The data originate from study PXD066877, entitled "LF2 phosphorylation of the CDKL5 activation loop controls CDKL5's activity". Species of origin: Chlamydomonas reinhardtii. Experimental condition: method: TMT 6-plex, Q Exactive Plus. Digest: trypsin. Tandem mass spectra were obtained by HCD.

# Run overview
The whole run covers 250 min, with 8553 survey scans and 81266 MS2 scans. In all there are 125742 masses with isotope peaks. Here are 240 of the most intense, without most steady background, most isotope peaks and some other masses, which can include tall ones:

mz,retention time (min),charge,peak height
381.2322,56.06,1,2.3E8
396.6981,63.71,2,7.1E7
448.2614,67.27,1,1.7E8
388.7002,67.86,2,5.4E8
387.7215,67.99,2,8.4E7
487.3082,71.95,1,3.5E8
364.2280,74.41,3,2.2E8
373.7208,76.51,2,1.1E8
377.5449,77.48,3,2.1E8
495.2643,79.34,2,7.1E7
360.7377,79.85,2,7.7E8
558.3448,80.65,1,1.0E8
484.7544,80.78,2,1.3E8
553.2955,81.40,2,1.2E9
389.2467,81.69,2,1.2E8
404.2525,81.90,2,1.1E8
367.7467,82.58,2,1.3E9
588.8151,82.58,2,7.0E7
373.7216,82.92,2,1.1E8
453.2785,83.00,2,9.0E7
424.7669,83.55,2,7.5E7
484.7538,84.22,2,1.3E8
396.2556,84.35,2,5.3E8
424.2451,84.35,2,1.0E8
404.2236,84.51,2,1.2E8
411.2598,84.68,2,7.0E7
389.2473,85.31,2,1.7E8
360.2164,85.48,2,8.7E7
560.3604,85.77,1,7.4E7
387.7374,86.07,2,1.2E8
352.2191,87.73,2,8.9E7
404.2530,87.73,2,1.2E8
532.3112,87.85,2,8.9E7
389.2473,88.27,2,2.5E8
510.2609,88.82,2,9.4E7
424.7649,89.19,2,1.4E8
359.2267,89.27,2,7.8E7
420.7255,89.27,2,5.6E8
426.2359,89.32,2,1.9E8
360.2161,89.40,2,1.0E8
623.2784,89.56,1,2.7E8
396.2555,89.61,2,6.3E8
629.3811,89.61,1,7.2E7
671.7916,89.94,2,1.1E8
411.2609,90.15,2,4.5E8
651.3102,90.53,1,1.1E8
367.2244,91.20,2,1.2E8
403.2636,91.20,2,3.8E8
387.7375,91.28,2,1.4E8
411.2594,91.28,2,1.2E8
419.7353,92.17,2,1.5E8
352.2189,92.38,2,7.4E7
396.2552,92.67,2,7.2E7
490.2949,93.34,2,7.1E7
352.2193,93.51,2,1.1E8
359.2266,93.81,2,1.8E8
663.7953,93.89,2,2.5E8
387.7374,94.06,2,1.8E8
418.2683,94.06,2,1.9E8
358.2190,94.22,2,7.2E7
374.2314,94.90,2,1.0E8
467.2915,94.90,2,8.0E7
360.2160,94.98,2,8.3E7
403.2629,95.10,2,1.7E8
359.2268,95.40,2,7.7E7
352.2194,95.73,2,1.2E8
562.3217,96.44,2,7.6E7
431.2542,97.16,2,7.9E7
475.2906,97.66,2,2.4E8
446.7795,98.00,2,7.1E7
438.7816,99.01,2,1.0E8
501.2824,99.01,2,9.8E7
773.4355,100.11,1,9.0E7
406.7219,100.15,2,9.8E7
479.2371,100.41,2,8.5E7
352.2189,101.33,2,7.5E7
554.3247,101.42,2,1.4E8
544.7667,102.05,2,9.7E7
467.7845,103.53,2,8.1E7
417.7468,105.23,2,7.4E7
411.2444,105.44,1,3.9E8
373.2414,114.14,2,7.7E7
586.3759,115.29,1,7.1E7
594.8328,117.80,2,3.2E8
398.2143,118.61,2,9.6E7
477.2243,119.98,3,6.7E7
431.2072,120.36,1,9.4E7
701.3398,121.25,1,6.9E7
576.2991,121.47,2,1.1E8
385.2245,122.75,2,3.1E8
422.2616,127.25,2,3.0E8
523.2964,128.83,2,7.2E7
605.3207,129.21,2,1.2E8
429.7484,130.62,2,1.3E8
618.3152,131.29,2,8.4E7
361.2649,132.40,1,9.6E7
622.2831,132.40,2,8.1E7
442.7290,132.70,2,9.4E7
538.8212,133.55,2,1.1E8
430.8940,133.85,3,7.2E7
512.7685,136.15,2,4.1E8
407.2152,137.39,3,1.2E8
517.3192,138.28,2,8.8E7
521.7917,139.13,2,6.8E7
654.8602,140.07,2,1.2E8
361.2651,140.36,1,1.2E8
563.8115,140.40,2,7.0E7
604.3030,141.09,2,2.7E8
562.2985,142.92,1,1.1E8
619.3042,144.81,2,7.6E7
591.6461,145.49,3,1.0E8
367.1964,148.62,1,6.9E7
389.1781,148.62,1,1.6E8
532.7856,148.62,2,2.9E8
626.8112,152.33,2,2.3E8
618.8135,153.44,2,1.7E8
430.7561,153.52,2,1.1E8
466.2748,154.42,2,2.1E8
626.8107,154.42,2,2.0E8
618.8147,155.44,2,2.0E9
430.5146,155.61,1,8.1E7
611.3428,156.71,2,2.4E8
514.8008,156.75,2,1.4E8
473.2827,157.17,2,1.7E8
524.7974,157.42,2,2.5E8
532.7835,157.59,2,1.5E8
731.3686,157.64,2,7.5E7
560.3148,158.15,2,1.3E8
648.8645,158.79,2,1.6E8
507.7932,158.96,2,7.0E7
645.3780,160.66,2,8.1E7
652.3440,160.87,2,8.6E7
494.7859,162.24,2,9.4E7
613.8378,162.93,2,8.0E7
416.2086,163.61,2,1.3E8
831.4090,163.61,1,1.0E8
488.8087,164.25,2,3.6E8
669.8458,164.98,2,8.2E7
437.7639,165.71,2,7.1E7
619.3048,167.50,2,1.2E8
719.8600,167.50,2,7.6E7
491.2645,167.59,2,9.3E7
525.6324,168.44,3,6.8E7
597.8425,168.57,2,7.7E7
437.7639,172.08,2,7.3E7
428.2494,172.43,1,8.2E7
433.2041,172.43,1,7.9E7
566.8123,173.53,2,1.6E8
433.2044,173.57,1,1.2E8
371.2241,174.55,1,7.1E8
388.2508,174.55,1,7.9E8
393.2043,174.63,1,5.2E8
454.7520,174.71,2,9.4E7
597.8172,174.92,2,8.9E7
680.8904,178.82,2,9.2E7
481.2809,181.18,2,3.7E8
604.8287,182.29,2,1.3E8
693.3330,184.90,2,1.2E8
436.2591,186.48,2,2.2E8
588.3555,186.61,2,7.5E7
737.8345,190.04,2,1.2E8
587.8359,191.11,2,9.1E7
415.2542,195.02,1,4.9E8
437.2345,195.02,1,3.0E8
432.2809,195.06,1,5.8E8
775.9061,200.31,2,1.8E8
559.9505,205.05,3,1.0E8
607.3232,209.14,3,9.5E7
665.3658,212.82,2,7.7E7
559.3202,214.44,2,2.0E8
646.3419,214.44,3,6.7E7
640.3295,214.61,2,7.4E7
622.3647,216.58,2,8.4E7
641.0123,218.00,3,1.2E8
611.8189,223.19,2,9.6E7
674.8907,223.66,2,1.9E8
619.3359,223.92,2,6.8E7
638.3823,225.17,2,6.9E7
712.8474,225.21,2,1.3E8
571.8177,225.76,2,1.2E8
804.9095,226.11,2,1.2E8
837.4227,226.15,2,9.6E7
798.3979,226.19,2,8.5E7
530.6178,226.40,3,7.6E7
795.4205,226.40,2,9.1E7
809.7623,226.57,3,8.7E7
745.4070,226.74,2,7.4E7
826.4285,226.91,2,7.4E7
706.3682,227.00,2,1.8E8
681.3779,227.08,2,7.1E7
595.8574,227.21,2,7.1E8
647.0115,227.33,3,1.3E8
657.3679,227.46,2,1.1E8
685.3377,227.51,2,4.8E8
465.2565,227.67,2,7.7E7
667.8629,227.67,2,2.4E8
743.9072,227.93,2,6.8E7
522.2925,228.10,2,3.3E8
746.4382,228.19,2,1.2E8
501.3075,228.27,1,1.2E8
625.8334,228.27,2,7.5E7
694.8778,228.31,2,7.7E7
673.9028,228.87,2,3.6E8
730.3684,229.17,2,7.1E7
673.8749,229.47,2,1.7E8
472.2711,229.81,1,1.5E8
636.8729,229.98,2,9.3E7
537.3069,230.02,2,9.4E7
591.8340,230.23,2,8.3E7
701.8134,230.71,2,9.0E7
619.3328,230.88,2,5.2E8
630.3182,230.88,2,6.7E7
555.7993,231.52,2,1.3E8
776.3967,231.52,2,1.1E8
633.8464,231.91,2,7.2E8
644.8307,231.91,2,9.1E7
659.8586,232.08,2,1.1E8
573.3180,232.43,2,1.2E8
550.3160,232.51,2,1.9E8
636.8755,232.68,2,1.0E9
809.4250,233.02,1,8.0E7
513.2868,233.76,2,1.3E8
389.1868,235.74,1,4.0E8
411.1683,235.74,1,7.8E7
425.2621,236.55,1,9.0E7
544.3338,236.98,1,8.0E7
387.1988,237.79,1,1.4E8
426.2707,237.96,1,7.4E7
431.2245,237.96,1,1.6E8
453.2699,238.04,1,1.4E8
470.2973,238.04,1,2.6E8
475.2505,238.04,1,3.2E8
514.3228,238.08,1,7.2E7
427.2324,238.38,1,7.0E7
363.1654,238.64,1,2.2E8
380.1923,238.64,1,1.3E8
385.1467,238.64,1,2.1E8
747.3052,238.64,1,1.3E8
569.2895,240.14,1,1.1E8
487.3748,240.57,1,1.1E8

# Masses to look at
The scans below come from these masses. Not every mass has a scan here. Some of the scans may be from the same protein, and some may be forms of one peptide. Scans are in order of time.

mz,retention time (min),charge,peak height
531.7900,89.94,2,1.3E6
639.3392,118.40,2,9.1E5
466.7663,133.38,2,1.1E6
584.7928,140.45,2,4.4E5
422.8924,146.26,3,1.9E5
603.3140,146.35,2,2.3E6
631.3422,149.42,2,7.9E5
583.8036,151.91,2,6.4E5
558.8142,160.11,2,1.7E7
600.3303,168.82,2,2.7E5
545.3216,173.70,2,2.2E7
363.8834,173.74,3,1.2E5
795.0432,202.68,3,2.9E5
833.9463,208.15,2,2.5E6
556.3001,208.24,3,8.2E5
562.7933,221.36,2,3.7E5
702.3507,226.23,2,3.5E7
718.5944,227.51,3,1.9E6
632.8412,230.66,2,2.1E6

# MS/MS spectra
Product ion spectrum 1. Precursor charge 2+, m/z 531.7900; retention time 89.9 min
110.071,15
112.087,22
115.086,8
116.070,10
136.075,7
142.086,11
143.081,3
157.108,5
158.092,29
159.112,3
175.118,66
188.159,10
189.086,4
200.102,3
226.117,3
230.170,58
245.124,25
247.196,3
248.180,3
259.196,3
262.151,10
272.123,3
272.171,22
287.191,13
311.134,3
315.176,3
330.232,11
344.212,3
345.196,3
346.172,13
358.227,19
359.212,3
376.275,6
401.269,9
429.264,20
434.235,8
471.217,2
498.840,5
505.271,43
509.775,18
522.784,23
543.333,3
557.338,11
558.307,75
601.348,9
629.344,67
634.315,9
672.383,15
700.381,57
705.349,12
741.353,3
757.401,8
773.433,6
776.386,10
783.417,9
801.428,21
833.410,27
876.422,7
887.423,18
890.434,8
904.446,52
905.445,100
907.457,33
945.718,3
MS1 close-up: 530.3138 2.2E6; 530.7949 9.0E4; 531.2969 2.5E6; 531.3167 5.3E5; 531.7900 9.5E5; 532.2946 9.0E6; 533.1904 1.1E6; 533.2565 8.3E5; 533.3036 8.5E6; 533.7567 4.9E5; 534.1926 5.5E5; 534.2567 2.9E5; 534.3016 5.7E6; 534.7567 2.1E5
Matched peaks:
- 558.307: b4
- 629.344: b5
- 175.118: y1
- 230.170: tag ion
- 700.381: b6
- 505.271: y5
- 158.092: y1-NH3
- 245.124: y2-NH3
- 522.784: p-H2O^2
- 112.087: immonium R-NH3
- 801.428: b7
- 429.264: b3
- 358.227: b2
- 672.383: a6
- 287.191: b1
- 346.172: y3-NH3
- 705.349: y7
- 330.232: a2
- 776.386: y8
- 262.151: y2
- 783.417: b7-H2O
- 601.348: a5
- 401.269: a3
- 634.315: y6
- 115.086: internal AA-CO
- 434.235: y4
- 773.433: a7
- 157.108: y1-H2O
- 189.086: internal TS
- 259.196: a1
- 272.123: internal AAE
- 143.081: internal AA
Best candidate: [TMT6plex]-GAAEAATSR [99%]

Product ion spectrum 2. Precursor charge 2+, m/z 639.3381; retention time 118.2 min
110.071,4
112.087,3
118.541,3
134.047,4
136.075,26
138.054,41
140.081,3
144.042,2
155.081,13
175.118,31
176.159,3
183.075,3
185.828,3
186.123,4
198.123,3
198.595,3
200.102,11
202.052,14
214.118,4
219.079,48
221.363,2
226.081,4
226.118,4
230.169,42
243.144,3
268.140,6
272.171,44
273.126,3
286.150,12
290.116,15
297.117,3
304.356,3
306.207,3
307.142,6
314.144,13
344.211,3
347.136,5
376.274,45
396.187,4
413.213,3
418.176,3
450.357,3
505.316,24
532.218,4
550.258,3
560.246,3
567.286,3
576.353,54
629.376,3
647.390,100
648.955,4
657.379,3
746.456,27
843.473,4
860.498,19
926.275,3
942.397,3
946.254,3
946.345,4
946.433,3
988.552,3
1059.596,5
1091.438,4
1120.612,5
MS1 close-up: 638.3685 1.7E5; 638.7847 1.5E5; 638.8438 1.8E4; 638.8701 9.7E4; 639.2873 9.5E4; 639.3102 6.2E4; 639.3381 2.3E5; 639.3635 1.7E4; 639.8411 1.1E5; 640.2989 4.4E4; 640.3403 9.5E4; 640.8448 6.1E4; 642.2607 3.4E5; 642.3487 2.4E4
Matched peaks:
- 647.390: y4
- 576.353: y3
- 219.079: b2
- 376.274: y1
- 230.169: tag ion
- 746.456: y5
- 505.316: y2
- 860.498: y6
- 290.116: b3
- 314.144: internal AQN
- 155.081: b2-CH4SO
- 200.102: internal AQ
- 1059.596: y8
- 347.136: internal M[Oxidation]AQ
- 186.123: internal NV-CO
- 226.118: b3-CH4SO
- 214.118: internal NV
- 532.218: b5
- 843.473: y6-NH3
- 988.552: y7
- 629.376: y4-H2O
- 567.286: b6-CH4SO
- 418.176: b4
- 413.213: internal AQNV
Best candidate: AM[Oxidation]AQNVAAEK[TMT6plex] [99%]

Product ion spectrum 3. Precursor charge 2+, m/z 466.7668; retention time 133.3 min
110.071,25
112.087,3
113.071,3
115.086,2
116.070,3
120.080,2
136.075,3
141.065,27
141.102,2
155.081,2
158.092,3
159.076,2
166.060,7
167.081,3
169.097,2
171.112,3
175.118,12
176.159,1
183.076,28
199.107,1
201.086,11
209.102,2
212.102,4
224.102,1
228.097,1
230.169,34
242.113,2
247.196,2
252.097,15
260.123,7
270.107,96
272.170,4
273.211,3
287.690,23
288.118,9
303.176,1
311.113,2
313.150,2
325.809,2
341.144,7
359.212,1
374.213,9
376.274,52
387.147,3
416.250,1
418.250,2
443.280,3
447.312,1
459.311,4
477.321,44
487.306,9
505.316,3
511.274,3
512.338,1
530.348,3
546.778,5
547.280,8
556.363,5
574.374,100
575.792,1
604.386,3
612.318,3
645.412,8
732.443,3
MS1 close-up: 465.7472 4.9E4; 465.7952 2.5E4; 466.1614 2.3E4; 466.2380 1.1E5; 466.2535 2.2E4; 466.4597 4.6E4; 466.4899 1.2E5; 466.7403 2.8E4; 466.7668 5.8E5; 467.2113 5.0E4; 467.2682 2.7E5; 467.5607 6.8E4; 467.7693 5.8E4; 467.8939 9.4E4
Matched peaks:
- 574.374: y3
- 270.107: b3-H2O
- 376.274: y1
- 477.321: y2
- 230.169: tag ion
- 183.076: b2-H2O
- 141.065: internal AS-H2O
- 201.086: b2
- 288.118: b3
- 645.412: y4
- 260.123: a3
- 341.144: b4-H2O
- 556.363: y3-H2O
- 459.311: y2-H2O
- 171.112: internal PT-CO
- 732.443: y5
- 159.076: internal AS
- 141.102: internal AP-CO
- 169.097: internal AP
- 199.107: internal PT
Best candidate: [Acetyl]-SASAPTK[TMT6plex] [99%]

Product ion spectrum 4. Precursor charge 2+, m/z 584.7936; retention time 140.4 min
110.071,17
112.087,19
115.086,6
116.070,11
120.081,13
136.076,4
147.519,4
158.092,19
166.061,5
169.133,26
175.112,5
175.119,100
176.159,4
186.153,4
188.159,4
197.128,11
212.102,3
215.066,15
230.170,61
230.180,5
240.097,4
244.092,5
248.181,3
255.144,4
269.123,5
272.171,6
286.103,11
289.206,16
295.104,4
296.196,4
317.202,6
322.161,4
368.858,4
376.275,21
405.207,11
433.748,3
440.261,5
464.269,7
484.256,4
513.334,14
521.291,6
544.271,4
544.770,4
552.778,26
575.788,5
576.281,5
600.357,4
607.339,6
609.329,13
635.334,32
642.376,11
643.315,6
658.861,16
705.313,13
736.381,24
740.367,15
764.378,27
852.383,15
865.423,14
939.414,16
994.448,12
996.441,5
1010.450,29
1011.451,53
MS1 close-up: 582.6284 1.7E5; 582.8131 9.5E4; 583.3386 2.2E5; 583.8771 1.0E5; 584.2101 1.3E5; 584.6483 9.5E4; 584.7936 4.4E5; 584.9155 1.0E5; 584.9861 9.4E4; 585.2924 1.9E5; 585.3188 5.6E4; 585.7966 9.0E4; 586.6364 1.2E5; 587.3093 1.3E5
Matched peaks:
- 175.119: y1
- 230.170: tag ion
- 635.334: b4
- 764.378: b5
- 736.381: a5
- 158.092: y1-NH3
- 112.087: immonium R-NH3
- 289.206: a1
- 852.383: y7
- 865.423: b6
- 120.081: immonium F
- 705.313: y6
- 405.207: y3
- 464.269: b2
- 521.291: b3
- 607.339: a4
- 317.202: b1
- 575.788: p-H2O^2
- 576.281: p-NH3^2
Best candidate: [TMT6plex]-SFGNETER [99%]

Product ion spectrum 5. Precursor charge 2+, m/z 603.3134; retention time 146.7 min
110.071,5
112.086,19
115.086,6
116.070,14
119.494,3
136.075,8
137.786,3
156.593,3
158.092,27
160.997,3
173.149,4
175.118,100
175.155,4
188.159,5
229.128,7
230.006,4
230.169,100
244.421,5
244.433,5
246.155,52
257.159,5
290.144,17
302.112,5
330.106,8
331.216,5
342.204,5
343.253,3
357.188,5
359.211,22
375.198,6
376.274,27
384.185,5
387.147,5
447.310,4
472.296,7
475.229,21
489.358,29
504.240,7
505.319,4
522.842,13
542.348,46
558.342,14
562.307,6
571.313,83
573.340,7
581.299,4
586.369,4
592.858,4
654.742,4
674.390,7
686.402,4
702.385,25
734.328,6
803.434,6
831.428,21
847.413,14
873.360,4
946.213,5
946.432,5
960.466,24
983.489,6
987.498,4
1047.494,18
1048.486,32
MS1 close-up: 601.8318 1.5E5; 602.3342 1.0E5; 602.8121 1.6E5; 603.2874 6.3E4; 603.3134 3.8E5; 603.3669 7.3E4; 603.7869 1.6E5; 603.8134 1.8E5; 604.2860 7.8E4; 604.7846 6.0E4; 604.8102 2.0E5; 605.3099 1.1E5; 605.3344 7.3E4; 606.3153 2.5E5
Matched peaks:
- 175.118: y1
- 230.169: tag ion
- 246.155: y2
- 158.092: y1-NH3
- 702.385: b4
- 960.466: b6
- 359.211: b1
- 831.428: b5
- 112.086: immonium R-NH3
- 847.413: y7
- 573.340: b3
- 229.128: y2-NH3
- 472.296: b2
- 674.390: a4
- 504.240: y4
- 375.198: y3
- 734.328: y6
- 803.434: a5
- 331.216: a1
- 357.188: y3-H2O
Best candidate: [TMT6plex]-ELTEEEAR [99%]

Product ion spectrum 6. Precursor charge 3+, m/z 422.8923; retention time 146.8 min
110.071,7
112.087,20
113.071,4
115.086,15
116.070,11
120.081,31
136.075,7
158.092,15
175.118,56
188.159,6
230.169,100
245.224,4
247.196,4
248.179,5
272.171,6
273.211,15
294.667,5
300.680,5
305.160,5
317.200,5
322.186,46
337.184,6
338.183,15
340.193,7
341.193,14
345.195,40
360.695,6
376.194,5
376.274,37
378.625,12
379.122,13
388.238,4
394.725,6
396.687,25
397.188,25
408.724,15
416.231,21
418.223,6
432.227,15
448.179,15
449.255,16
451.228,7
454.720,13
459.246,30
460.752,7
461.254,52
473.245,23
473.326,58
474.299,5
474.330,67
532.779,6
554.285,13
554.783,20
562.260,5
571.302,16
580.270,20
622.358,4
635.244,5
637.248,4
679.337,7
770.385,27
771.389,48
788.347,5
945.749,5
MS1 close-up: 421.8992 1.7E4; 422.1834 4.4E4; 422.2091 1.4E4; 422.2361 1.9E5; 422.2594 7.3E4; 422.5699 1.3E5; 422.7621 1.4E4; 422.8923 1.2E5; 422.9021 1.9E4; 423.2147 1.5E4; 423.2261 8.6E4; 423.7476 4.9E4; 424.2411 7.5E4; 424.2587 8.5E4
Matched peaks:
- 230.169: tag ion
- 175.118: y1
- 322.186: y2
- 120.081: immonium F
- 473.245: b6^2
- 112.087: immonium R-NH3
- 580.270: y4
- 571.302: b3-NH3
- 158.092: y1-NH3
- 408.724: b5^2
- 432.227: b2
- 451.228: y3
- 679.337: y5
- 418.223: y6^2
- 294.667: b3^2
- 305.160: y2-NH3
- 317.200: b1
- 562.260: y4-H2O
Best candidate: [TMT6plex]-SDRVEEFR [99%]

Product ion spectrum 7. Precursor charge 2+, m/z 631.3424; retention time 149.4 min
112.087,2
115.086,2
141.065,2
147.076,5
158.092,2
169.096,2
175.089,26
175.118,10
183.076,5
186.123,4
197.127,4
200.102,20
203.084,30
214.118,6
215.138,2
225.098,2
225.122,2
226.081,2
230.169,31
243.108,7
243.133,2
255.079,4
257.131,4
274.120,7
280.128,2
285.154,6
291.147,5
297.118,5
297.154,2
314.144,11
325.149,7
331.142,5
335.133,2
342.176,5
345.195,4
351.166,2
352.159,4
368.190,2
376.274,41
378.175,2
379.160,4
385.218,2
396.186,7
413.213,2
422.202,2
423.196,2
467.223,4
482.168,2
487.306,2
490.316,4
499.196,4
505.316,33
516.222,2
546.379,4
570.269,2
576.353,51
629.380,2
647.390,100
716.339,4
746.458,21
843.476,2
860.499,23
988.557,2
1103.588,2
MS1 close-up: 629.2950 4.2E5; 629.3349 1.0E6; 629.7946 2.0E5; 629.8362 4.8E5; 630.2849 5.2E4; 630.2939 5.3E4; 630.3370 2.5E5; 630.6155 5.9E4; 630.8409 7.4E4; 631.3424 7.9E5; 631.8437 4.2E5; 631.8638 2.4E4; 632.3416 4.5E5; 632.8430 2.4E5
Relative to scan 2, this peptide measures about 15.99 Da lighter. Shared peaks include scan 2's y1, y2, y3, y4, y5, y6 and y7. Shifted by that mass: that scan's b2 to 203.084, b3 to 274.120, b5 to 516.222.
Matched peaks:
- 647.390: y4
- 576.353: y3
- 376.274: y1
- 505.316: y2
- 230.169: tag ion
- 203.084: b2
- 175.089: a2
- 860.499: y6
- 746.458: y5
- 200.102: internal AQ
- 314.144: internal AQN
- 243.108: internal QN
- 274.120: b3
- 214.118: internal NV
- 285.154: internal NVA
- 342.176: internal QNV
- 331.142: internal MAQ
- 499.196: b5-NH3
- 186.123: internal NV-CO
- 629.380: y4-H2O
- 413.213: internal AQNV
- 487.306: y2-H2O
- 516.222: b5
- 843.476: y6-NH3
- 988.557: y7
Best candidate: AMAQNVAAEK[TMT6plex] [99%]

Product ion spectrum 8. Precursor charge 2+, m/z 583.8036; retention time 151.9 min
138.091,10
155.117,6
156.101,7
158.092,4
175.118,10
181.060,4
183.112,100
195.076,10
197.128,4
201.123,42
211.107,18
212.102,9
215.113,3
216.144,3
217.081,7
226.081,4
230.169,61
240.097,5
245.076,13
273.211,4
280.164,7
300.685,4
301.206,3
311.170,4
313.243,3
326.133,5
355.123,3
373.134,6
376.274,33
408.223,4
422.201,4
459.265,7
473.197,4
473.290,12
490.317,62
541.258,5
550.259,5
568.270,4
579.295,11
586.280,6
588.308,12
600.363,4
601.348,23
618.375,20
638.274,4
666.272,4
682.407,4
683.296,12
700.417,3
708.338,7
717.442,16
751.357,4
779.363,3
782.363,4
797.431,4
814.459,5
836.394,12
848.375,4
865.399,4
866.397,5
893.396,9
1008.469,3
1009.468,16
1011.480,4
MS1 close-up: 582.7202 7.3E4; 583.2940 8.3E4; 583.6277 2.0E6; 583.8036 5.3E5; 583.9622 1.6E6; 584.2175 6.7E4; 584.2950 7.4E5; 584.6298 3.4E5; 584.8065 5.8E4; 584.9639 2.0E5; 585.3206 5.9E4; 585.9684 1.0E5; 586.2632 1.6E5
Matched peaks:
- 230.169: tag ion
- 836.394: b6
- 588.308: y6
- 579.295: b3
- 175.118: y1
- 459.265: y5
- 708.338: b4
- 866.397: y8
- 158.092: y1-NH3
- 273.211: a1
- 301.206: b1
- 215.113: y2-NH3
Best candidate: [TMT6plex]-AYDEAGVGR [90%]

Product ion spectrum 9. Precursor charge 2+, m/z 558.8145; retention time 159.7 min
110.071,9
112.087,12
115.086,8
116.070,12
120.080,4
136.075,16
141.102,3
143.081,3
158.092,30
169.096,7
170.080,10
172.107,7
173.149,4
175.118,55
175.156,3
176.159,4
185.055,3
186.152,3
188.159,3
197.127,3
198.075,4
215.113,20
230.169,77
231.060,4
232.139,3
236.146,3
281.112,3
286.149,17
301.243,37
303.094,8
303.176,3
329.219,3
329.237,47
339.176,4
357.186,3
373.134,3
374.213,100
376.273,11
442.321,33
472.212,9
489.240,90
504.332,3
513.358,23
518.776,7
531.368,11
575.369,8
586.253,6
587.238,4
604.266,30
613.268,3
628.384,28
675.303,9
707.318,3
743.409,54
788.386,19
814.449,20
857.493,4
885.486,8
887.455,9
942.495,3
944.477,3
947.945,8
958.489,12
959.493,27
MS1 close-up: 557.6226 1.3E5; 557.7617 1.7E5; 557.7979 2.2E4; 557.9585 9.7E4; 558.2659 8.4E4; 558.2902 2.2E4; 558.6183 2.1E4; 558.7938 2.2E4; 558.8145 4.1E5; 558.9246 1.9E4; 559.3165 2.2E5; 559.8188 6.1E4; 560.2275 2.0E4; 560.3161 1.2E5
Matched peaks:
- 374.213: y4
- 489.240: y5
- 230.169: tag ion
- 175.118: y1
- 743.409: b5
- 329.237: b1
- 301.243: a1
- 442.321: b2
- 604.266: y6
- 158.092: y1-NH3
- 628.384: b4
- 513.358: b3
- 814.449: b6
- 215.113: y2-NH3
- 788.386: y8
- 286.149: y3-NH3
- 112.087: immonium R-NH3
- 472.212: y5-NH3
- 675.303: y7
- 885.486: b7
- 115.086: internal AA-CO
- 586.253: y6-H2O
- 231.060: internal N[Deamidated]D
- 587.238: y6-NH3
- 857.493: a7
- 303.176: y3
- 232.139: y2
- 357.186: y4-NH3
- 373.134: internal AN[Deamidated]DA
- 143.081: internal AA
Best candidate: [TMT6plex]-VLAN[Deamidated]DAAGR [99%]

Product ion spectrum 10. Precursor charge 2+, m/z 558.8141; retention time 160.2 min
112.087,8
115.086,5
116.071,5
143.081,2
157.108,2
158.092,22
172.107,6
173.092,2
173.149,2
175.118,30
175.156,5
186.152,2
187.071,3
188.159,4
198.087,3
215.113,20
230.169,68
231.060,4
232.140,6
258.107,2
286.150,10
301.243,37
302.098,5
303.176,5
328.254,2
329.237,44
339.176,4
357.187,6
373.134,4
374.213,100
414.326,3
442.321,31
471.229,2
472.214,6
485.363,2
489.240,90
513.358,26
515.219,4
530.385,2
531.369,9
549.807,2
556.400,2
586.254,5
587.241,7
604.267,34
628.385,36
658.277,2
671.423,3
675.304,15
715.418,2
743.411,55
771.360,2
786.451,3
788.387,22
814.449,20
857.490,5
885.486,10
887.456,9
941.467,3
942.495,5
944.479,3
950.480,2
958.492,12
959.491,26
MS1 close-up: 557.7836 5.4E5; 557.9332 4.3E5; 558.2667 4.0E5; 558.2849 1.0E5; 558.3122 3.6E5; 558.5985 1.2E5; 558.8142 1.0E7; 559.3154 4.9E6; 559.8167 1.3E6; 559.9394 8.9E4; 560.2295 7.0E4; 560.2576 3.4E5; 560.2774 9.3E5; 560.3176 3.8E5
Same precursor as scan 9. The peaks in common include that scan's y1, y2, y3, y4, y5, y6, y7 and y8.
Matched peaks:
- 374.213: y4
- 489.240: y5
- 230.169: tag ion
- 743.411: b5
- 329.237: b1
- 301.243: a1
- 628.385: b4
- 604.267: y6
- 442.321: b2
- 175.118: y1
- 513.358: b3
- 788.387: y8
- 158.092: y1-NH3
- 814.449: b6
- 215.113: y2-NH3
- 675.304: y7
- 286.150: y3-NH3
- 885.486: b7
- 112.087: immonium R-NH3
- 587.241: y6-NH3
- 232.140: y2
- 472.214: y5-NH3
- 357.187: y4-NH3
- 303.176: y3
- 586.254: y6-H2O
- 302.098: internal AN[Deamidated]D
- 115.086: internal AA-CO
- 857.490: a7
- 373.134: internal AN[Deamidated]DA
- 231.060: internal N[Deamidated]D
- 414.326: a2
- 786.451: a6
- 187.071: internal AN[Deamidated]
- 549.807: p-H2O^2
- 143.081: internal AA
- 658.277: y7-NH3
- 471.229: y5-H2O
- 485.363: a3
- 157.108: y1-H2O
- 715.418: a5
- 771.360: y8-NH3
- 258.107: internal DAA
Best candidate: [TMT6plex]-VLAN[Deamidated]DAAGR [99%]

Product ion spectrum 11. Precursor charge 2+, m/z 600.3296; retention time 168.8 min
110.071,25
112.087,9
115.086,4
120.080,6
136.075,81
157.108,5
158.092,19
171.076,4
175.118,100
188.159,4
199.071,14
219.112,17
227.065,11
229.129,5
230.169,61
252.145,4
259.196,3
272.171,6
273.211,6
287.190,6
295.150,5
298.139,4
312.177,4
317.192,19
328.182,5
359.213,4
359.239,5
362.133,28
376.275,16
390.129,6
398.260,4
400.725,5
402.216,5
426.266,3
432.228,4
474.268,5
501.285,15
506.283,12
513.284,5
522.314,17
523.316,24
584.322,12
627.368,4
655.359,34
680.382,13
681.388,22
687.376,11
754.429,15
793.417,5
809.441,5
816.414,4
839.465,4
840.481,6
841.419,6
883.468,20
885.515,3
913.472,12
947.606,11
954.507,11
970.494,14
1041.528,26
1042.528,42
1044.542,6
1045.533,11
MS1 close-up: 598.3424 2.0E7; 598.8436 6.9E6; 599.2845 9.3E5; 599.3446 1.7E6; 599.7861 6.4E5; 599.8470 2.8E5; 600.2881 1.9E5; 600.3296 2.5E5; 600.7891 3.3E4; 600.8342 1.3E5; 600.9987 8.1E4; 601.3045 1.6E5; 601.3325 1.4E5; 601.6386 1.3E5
Matched peaks:
- 175.118: y1
- 230.169: tag ion
- 655.359: b5
- 883.468: b7
- 317.192: y3
- 158.092: y1-NH3
- 754.429: b6
- 913.472: y9
- 584.322: b4
- 954.507: b8
- 687.376: y7
- 112.087: immonium R-NH3
- 287.190: b1
- 229.129: y2-NH3
- 513.284: b3
- 157.108: y1-H2O
- 627.368: a5
- 298.139: internal PEA
- 816.414: y8
- 259.196: a1
Best candidate: [TMT6plex]-GPEAAVEAAR [90%]

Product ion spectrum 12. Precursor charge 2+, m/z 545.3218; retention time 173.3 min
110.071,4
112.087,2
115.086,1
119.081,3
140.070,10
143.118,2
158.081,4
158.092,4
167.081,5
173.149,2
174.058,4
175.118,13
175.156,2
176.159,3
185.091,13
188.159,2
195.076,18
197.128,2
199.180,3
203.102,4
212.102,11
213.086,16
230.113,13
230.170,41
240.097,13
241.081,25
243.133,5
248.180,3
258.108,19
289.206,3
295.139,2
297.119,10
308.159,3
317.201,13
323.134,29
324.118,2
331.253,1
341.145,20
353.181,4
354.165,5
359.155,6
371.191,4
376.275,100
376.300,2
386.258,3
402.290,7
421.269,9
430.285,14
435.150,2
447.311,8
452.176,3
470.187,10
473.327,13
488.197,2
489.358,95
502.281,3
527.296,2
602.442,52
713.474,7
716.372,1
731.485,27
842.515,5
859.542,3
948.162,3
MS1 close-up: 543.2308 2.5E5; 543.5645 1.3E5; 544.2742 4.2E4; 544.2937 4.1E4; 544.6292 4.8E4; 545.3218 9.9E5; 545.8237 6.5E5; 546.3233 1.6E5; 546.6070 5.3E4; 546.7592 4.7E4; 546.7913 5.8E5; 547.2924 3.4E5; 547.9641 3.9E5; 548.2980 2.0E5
Matched peaks:
- 376.275: y1
- 489.358: y2
- 602.442: y3
- 230.170: tag ion
- 731.485: y4
- 341.145: b3-H2O
- 258.108: internal QE
- 213.086: b2-H2O
- 230.113: internal TQ
- 240.097: internal QE-H2O
- 212.102: internal TQ-H2O
- 470.187: b4-H2O
- 421.269: y5-H2O^2
- 713.474: y4-H2O
- 359.155: b3
- 842.515: y5-NH3
- 243.133: internal EL
- 203.102: a2
- 371.191: internal QEL
- 353.181: internal QEL-H2O
- 859.542: y5
- 488.197: b4
Best candidate: ETQELLK[TMT6plex] [99%]

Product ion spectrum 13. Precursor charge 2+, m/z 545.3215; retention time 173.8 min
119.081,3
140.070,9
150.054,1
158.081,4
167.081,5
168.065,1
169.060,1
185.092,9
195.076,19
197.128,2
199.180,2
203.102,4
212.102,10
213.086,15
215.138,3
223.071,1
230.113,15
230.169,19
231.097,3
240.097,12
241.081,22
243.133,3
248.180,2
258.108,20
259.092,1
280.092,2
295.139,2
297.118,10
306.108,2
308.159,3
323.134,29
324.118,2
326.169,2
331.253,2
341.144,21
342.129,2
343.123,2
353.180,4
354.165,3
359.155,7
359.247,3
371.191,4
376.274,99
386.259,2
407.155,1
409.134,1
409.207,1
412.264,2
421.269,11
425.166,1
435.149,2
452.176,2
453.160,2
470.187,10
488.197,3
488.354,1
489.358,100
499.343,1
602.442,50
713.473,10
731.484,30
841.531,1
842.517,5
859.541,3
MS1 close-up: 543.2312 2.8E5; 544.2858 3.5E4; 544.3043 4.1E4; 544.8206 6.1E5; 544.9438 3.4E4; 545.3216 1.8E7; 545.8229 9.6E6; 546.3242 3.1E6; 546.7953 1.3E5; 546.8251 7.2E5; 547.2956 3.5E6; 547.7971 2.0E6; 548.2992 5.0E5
The same precursor as scan 12. The peaks in common include that scan's b3, b4, y1, y2, y3, y4 and y5.
Matched peaks:
- 489.358: y2
- 376.274: y1
- 602.442: y3
- 731.484: y4
- 341.144: b3-H2O
- 258.108: internal QE
- 230.169: tag ion
- 230.113: internal TQ
- 213.086: b2-H2O
- 240.097: internal QE-H2O
- 421.269: y5-H2O^2
- 470.187: b4-H2O
- 212.102: internal TQ-H2O
- 713.473: y4-H2O
- 359.155: b3
- 842.517: y5-NH3
- 203.102: a2
- 353.180: internal QEL-H2O
- 371.191: internal QEL
- 859.541: y5
- 243.133: internal EL
- 359.247: y1-NH3
- 488.197: b4
- 231.097: b2
- 215.138: internal EL-CO
- 342.129: b3-NH3
- 841.531: y5-H2O
Best candidate: ETQELLK[TMT6plex] [99%]

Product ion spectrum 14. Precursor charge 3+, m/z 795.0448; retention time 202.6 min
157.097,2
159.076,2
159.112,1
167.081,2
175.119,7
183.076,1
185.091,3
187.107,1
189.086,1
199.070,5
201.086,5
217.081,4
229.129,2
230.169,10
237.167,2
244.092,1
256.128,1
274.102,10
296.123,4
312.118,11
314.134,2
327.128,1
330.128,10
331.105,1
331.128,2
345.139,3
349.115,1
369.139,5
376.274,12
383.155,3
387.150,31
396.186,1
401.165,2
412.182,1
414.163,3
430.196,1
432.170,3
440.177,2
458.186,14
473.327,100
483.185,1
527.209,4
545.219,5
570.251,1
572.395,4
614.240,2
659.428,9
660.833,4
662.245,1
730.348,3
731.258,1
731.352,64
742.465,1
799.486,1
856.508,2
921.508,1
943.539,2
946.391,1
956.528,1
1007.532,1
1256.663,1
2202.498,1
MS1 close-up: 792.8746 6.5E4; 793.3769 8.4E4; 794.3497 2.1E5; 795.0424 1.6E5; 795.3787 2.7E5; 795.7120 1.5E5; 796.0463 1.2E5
Matched peaks:
- 473.327: y2
- 731.352: y13-NH3^2
- 387.150: b4
- 458.186: b5
- 376.274: y1
- 312.118: b3-H2O
- 330.128: b3
- 230.169: tag ion
- 274.102: internal SEG
- 659.428: y4
- 199.070: internal SE-H2O
- 369.139: b4-H2O
- 545.219: b6
- 201.086: b2
- 217.081: internal SE
- 296.123: internal PSE-H2O
- 527.209: b6-H2O
- 572.395: y3
- 660.833: y11^2
- 345.139: internal SEGA
- 185.091: internal SP
- 440.177: b5-H2O
- 314.134: internal PSE
- 943.539: y8-CH4SO
- 157.097: internal SP-CO
- 401.165: internal SPSE
- 237.167: y2^2
- 856.508: y7-CH4SO
- 159.076: internal AS
- 614.240: b7-H2O
- 167.081: internal SP-H2O
- 159.112: internal SV-CO
- 1256.663: y11-CH4SO
- 183.076: b2-H2O
- 742.465: y5-CH4SO
- 187.107: internal SV
- 349.115: internal SGGM[Oxidation]
- 256.128: internal ASP
- 799.486: y6-CH4SO
- 1007.532: y8
- 189.086: internal SE-CO
Best candidate: [Acetyl]-ASEGASSSSVASPSESGGM[Oxidation]SVPK[TMT6plex] [98%]

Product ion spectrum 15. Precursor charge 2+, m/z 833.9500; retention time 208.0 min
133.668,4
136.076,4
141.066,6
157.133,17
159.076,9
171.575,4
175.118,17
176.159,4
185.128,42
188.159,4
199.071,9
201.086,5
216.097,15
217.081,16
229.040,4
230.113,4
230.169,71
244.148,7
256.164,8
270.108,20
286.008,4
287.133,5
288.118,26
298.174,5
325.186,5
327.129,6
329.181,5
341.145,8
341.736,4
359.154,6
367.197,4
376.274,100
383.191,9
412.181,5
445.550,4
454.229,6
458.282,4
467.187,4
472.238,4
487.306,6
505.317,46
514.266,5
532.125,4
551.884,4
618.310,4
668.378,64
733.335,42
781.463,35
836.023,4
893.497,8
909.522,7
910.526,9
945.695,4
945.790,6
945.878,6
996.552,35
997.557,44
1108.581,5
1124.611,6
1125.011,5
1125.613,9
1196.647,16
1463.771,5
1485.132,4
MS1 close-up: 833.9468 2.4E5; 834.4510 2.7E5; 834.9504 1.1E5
Matched peaks:
- 376.274: y1
- 230.169: tag ion
- 668.378: y3
- 505.317: y2
- 997.557: y6 isotope
- 185.128: b2
- 781.463: y4
- 996.552: y6
- 288.118: internal ASE
- 270.108: internal ASE-H2O
- 157.133: a2
- 217.081: internal SE
- 216.097: internal QS
- 159.076: internal AS
- 199.071: internal SE-H2O
- 256.164: b3
- 909.522: y5
- 487.306: y2-H2O
- 141.066: internal AS-H2O
- 454.229: b5-H2O
- 359.154: internal AASE
- 1124.611: y7
- 325.186: b4-H2O
- 287.133: internal AQS
- 329.181: internal SQL
- 201.086: internal EA
- 472.238: b5
- 230.113: internal AAS
- 136.076: immonium Y
Best candidate: LAASEAQSQLYEK[TMT6plex] [99%]

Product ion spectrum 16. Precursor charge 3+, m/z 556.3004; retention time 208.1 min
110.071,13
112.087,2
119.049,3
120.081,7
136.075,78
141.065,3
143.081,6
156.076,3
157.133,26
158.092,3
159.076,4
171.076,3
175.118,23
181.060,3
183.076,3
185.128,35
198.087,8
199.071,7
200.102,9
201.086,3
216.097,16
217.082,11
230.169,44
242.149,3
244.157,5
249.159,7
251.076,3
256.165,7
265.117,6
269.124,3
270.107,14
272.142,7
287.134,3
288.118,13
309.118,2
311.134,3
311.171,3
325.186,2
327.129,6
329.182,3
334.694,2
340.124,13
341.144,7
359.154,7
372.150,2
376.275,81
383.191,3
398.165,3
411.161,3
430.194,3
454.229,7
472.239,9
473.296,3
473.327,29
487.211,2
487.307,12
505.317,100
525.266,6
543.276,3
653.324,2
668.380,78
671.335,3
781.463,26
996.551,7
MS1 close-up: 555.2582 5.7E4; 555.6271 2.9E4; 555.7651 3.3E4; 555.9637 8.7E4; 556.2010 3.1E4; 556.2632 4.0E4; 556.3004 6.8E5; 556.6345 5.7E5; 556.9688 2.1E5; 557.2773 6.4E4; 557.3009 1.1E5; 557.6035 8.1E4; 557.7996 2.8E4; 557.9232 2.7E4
The same neutral mass as scan 15, in a different charge state and at about the same time. The peaks in common include that scan's b2, b3, b5, y1, y2, y3, y4 and y6.
Matched peaks:
- 505.317: y2
- 376.275: y1
- 668.380: y3
- 136.075: immonium Y
- 230.169: tag ion
- 185.128: b2
- 157.133: a2
- 781.463: y4
- 216.097: internal QS
- 270.107: internal ASE-H2O
- 288.118: internal ASE
- 487.307: y2-H2O
- 217.082: internal SE
- 200.102: internal AQ
- 472.239: b5
- 198.087: internal QS-H2O
- 359.154: internal AASE
- 199.071: internal SE-H2O
- 996.551: y6
- 454.229: b5-H2O
- 256.165: b3
- 143.081: internal AA
- 525.266: b6-H2O
- 244.157: y2-H2O^2
- 159.076: internal AS
- 141.065: internal AS-H2O
- 269.124: internal AQS-H2O
- 183.076: internal EA-H2O
- 671.335: b7
- 287.134: internal AQS
- 242.149: internal QL
- 201.086: internal EA
- 329.182: internal SQL
- 311.171: internal SQL-H2O
- 543.276: b6
- 653.324: b7-H2O
- 334.694: y3^2
- 325.186: b4-H2O
Best candidate: LAASEAQSQLYEK[TMT6plex] [99%]

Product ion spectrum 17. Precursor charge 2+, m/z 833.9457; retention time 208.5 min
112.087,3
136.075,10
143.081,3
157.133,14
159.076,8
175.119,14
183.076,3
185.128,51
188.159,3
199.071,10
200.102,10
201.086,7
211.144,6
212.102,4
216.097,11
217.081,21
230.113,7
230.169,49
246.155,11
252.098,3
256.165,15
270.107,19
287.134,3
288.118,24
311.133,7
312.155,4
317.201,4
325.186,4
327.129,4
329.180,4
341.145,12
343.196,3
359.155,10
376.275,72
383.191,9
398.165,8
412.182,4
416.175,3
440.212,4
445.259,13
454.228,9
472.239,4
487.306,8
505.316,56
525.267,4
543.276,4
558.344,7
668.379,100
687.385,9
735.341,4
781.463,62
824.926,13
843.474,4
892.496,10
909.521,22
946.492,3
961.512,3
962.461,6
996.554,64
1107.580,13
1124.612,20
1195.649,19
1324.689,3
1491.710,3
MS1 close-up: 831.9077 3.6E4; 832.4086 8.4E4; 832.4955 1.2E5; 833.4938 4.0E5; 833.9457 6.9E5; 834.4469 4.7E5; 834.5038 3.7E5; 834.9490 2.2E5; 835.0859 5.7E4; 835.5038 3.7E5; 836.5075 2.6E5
The same neutral mass as scan 16, in a different charge state and at about the same time. Recurring here: scan 16's b3, b5, b6, y1, y2, y3, y4 and y6.
Matched peaks:
- 668.379: y3
- 376.275: y1
- 996.554: y6
- 781.463: y4
- 505.316: y2
- 185.128: b2
- 230.169: tag ion
- 288.118: internal ASE
- 909.521: y5
- 217.081: internal SE
- 1124.612: y7
- 1195.649: y8
- 270.107: internal ASE-H2O
- 256.165: b3
- 157.133: a2
- 1107.580: y7-NH3
- 216.097: internal QS
- 136.075: immonium Y
- 200.102: internal AQ
- 359.155: internal AASE
- 892.496: y5-NH3
- 199.071: internal SE-H2O
- 454.228: b5-H2O
- 487.306: y2-H2O
- 159.076: internal AS
- 230.113: internal AAS
- 201.086: internal EA
- 329.180: internal SQL
- 543.276: b6
- 325.186: b4-H2O
- 472.239: b5
- 212.102: internal AAS-H2O
- 525.267: b6-H2O
- 1324.689: y9
- 183.076: internal EA-H2O
- 416.175: internal SEAQ
- 343.196: b4
- 287.134: internal AQS
- 143.081: internal AA
Best candidate: LAASEAQSQLYEK[TMT6plex] [99%]

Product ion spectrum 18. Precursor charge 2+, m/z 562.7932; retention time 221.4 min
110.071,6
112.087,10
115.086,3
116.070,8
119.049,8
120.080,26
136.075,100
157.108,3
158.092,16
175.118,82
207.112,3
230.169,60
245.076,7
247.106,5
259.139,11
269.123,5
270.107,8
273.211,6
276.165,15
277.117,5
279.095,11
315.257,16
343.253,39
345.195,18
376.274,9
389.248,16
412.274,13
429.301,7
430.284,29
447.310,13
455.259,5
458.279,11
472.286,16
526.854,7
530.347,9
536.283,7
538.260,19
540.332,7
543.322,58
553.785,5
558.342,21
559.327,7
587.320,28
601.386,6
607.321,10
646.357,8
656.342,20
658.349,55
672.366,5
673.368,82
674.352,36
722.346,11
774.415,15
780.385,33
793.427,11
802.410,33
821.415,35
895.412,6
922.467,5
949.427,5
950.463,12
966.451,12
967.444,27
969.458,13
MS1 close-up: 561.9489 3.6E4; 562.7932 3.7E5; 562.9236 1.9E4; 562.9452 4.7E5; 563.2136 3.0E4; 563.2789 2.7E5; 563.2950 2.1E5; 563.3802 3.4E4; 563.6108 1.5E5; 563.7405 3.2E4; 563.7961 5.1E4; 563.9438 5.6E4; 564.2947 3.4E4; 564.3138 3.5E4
Matched peaks:
- 175.118: y1
- 230.169: tag ion
- 674.352: b4
- 821.415: b5
- 780.385: y6
- 430.284: a2
- 587.320: b3
- 120.080: immonium F
- 656.342: b4-H2O
- 538.260: y4
- 345.195: b1
- 158.092: y1-NH3
- 950.463: b6
- 458.279: b2
- 793.427: a5
- 112.087: immonium R-NH3
- 646.357: a4
- 559.327: a3
- 553.785: p-H2O^2
- 922.467: a6
- 157.108: y1-H2O
Best candidate: [TMT6plex]-DLESFER [99%]
Probable co-eluting peptide: [TMT6plex]-ISQDEYDAM[Oxidation]ITR, charge 3, m/z 562.95; its peaks: y2 276.165, y3 389.248, y4 536.283, b3 558.342, y5 607.321, b4 673.368, y6 722.346, b5 802.410

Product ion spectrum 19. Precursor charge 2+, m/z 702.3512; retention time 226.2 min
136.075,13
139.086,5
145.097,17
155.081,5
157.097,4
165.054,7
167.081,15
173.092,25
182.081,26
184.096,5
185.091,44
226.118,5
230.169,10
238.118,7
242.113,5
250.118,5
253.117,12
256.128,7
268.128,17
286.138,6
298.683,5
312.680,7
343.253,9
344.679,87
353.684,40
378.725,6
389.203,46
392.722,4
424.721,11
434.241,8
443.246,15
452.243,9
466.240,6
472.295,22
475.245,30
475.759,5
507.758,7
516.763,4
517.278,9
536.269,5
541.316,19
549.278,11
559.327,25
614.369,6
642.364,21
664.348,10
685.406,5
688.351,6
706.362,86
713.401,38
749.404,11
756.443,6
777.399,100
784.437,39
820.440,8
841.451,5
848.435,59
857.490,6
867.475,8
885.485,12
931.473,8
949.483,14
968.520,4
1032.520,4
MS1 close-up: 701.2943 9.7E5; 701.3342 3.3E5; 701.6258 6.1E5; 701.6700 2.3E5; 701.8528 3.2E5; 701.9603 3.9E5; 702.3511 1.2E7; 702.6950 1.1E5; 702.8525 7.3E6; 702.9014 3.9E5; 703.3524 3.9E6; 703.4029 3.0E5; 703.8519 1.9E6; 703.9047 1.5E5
Matched peaks:
- 777.399: b5
- 706.362: b4
- 848.435: b6
- 784.437: b6-CH4SO
- 713.401: b5-CH4SO
- 182.081: y1
- 559.327: b3
- 472.295: b2
- 642.364: b4-CH4SO
- 541.316: b3-H2O
- 949.483: b7
- 136.075: immonium Y
- 885.485: b7-CH4SO
- 253.117: y2
- 749.404: a5
- 230.169: tag ion
- 343.253: b1
- 820.440: a6
- 931.473: b7-H2O
- 688.351: b4-H2O
- 1032.520: b8-H2O
Best candidate: [TMT6plex]-LESM[Oxidation]AATTTAY [99%]

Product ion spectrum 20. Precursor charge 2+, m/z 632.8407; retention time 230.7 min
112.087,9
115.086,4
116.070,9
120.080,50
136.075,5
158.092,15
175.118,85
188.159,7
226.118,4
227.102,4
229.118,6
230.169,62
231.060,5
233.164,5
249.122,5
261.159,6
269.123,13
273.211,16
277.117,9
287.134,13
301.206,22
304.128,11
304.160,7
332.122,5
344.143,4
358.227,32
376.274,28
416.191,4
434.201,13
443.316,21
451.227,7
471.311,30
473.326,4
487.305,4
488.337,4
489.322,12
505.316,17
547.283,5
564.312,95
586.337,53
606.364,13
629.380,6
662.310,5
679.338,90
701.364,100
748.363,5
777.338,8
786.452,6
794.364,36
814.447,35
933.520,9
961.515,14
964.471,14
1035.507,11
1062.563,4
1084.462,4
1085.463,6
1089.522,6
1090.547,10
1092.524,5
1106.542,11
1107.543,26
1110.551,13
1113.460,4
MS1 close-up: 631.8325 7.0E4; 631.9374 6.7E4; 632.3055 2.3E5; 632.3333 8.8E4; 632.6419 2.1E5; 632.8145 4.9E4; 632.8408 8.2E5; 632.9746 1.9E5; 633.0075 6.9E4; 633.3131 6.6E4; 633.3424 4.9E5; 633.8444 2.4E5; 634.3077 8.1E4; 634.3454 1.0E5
Matched peaks:
- 701.364: b5
- 564.312: y4
- 679.338: y5
- 175.118: y1
- 230.169: tag ion
- 586.337: b4
- 120.080: immonium F
- 794.364: y6
- 814.447: b6
- 358.227: b2
- 471.311: b3
- 301.206: b1
- 443.316: a3
- 273.211: a1
- 158.092: y1-NH3
- 961.515: b7
- 964.471: y8
- 287.134: y2-NH3
- 434.201: y3-NH3
- 1090.547: b8
- 277.117: internal FE
- 933.520: a7
- 112.087: immonium R-NH3
- 777.338: y6-NH3
- 451.227: y3
- 304.160: y2
- 786.452: a6
- 261.159: internal LF
- 229.118: internal IN[Deamidated]
- 231.060: internal N[Deamidated]D
- 662.310: y5-NH3
- 249.122: internal FE-CO
- 547.283: y4-NH3
- 233.164: internal LF-CO
- 1062.563: a8
- 344.143: internal IN[Deamidated]D
Best candidate: [TMT6plex]-AGIN[Deamidated]DLFER [99%]

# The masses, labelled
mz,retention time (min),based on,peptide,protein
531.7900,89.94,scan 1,[TMT6plex]-GAAEAATSR,Uncharacterized protein (A0A2K3D898)
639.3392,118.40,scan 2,AM[Oxidation]AQNVAAEK[TMT6plex],ODA1
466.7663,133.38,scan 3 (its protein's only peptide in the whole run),[Acetyl]-SASAPTK[TMT6plex],Nudix hydrolase domain-containing protein (A0A2K3E8B2) (rests on one peptide)
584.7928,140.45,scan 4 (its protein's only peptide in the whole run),[TMT6plex]-SFGNETER,Protein kinase domain-containing protein (A0A2K3CY61) (rests on one peptide)
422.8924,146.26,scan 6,[TMT6plex]-SDRVEEFR,Peroxiredoxin (A8I2V3)
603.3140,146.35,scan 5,[TMT6plex]-ELTEEEAR,ODA1
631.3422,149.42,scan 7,AMAQNVAAEK[TMT6plex],ODA1
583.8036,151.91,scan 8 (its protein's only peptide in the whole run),[TMT6plex]-AYDEAGVGR,COP9 signalosome complex subunit 2 (A0A2K3E6P1) (rests on one peptide)
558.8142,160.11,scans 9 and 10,[TMT6plex]-VLAN[Deamidated]DAAGR,Sperm-associated antigen 6 (A0A2K3DEG1)
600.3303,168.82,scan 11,[TMT6plex]-GPEAAVEAAR,Uncharacterized protein (A0A2K3D898)
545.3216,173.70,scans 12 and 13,ETQELLK[TMT6plex],ODA1
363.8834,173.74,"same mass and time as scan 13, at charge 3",ETQELLK[TMT6plex],ODA1
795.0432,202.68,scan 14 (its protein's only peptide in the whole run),[Acetyl]-ASEGASSSSVASPSESGGM[Oxidation]SVPK[TMT6plex],Prefoldin subunit 3 (A8HXD3) (rests on one peptide)
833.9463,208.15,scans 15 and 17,LAASEAQSQLYEK[TMT6plex],ODA1
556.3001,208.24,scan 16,LAASEAQSQLYEK[TMT6plex],ODA1
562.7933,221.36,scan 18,[TMT6plex]-DLESFER,Uncharacterized protein (A0A2K3D898)
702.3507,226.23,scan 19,[TMT6plex]-LESM[Oxidation]AATTTAY,Sperm-associated antigen 6 (A0A2K3DEG1)
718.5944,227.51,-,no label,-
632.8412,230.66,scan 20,[TMT6plex]-AGIN[Deamidated]DLFER,ODA1

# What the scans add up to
- Scans 1, 11 and 18: 3 peptides of Uncharacterized protein (CHLRE_11g475050v5, A0A2K3D898). These scans cover residues 7-13, 514-523 and 967-975 of its 1127 residues.
- Scans 2, 5, 7, 12, 13, 15, 16, 17 and 20: 5 peptides of Outer dynein arm protein 1 (ODA1, A8JF70). These scans cover residues 255-261, 286-295, 374-394 and 408-416 of its 552 residues.
- Scans 9, 10 and 19: 2 peptides of Sperm-associated antigen 6 (CHLRE_09g394251v5, A0A2K3DEG1). These scans cover residues 440-448 and 502-512 of its 512 residues.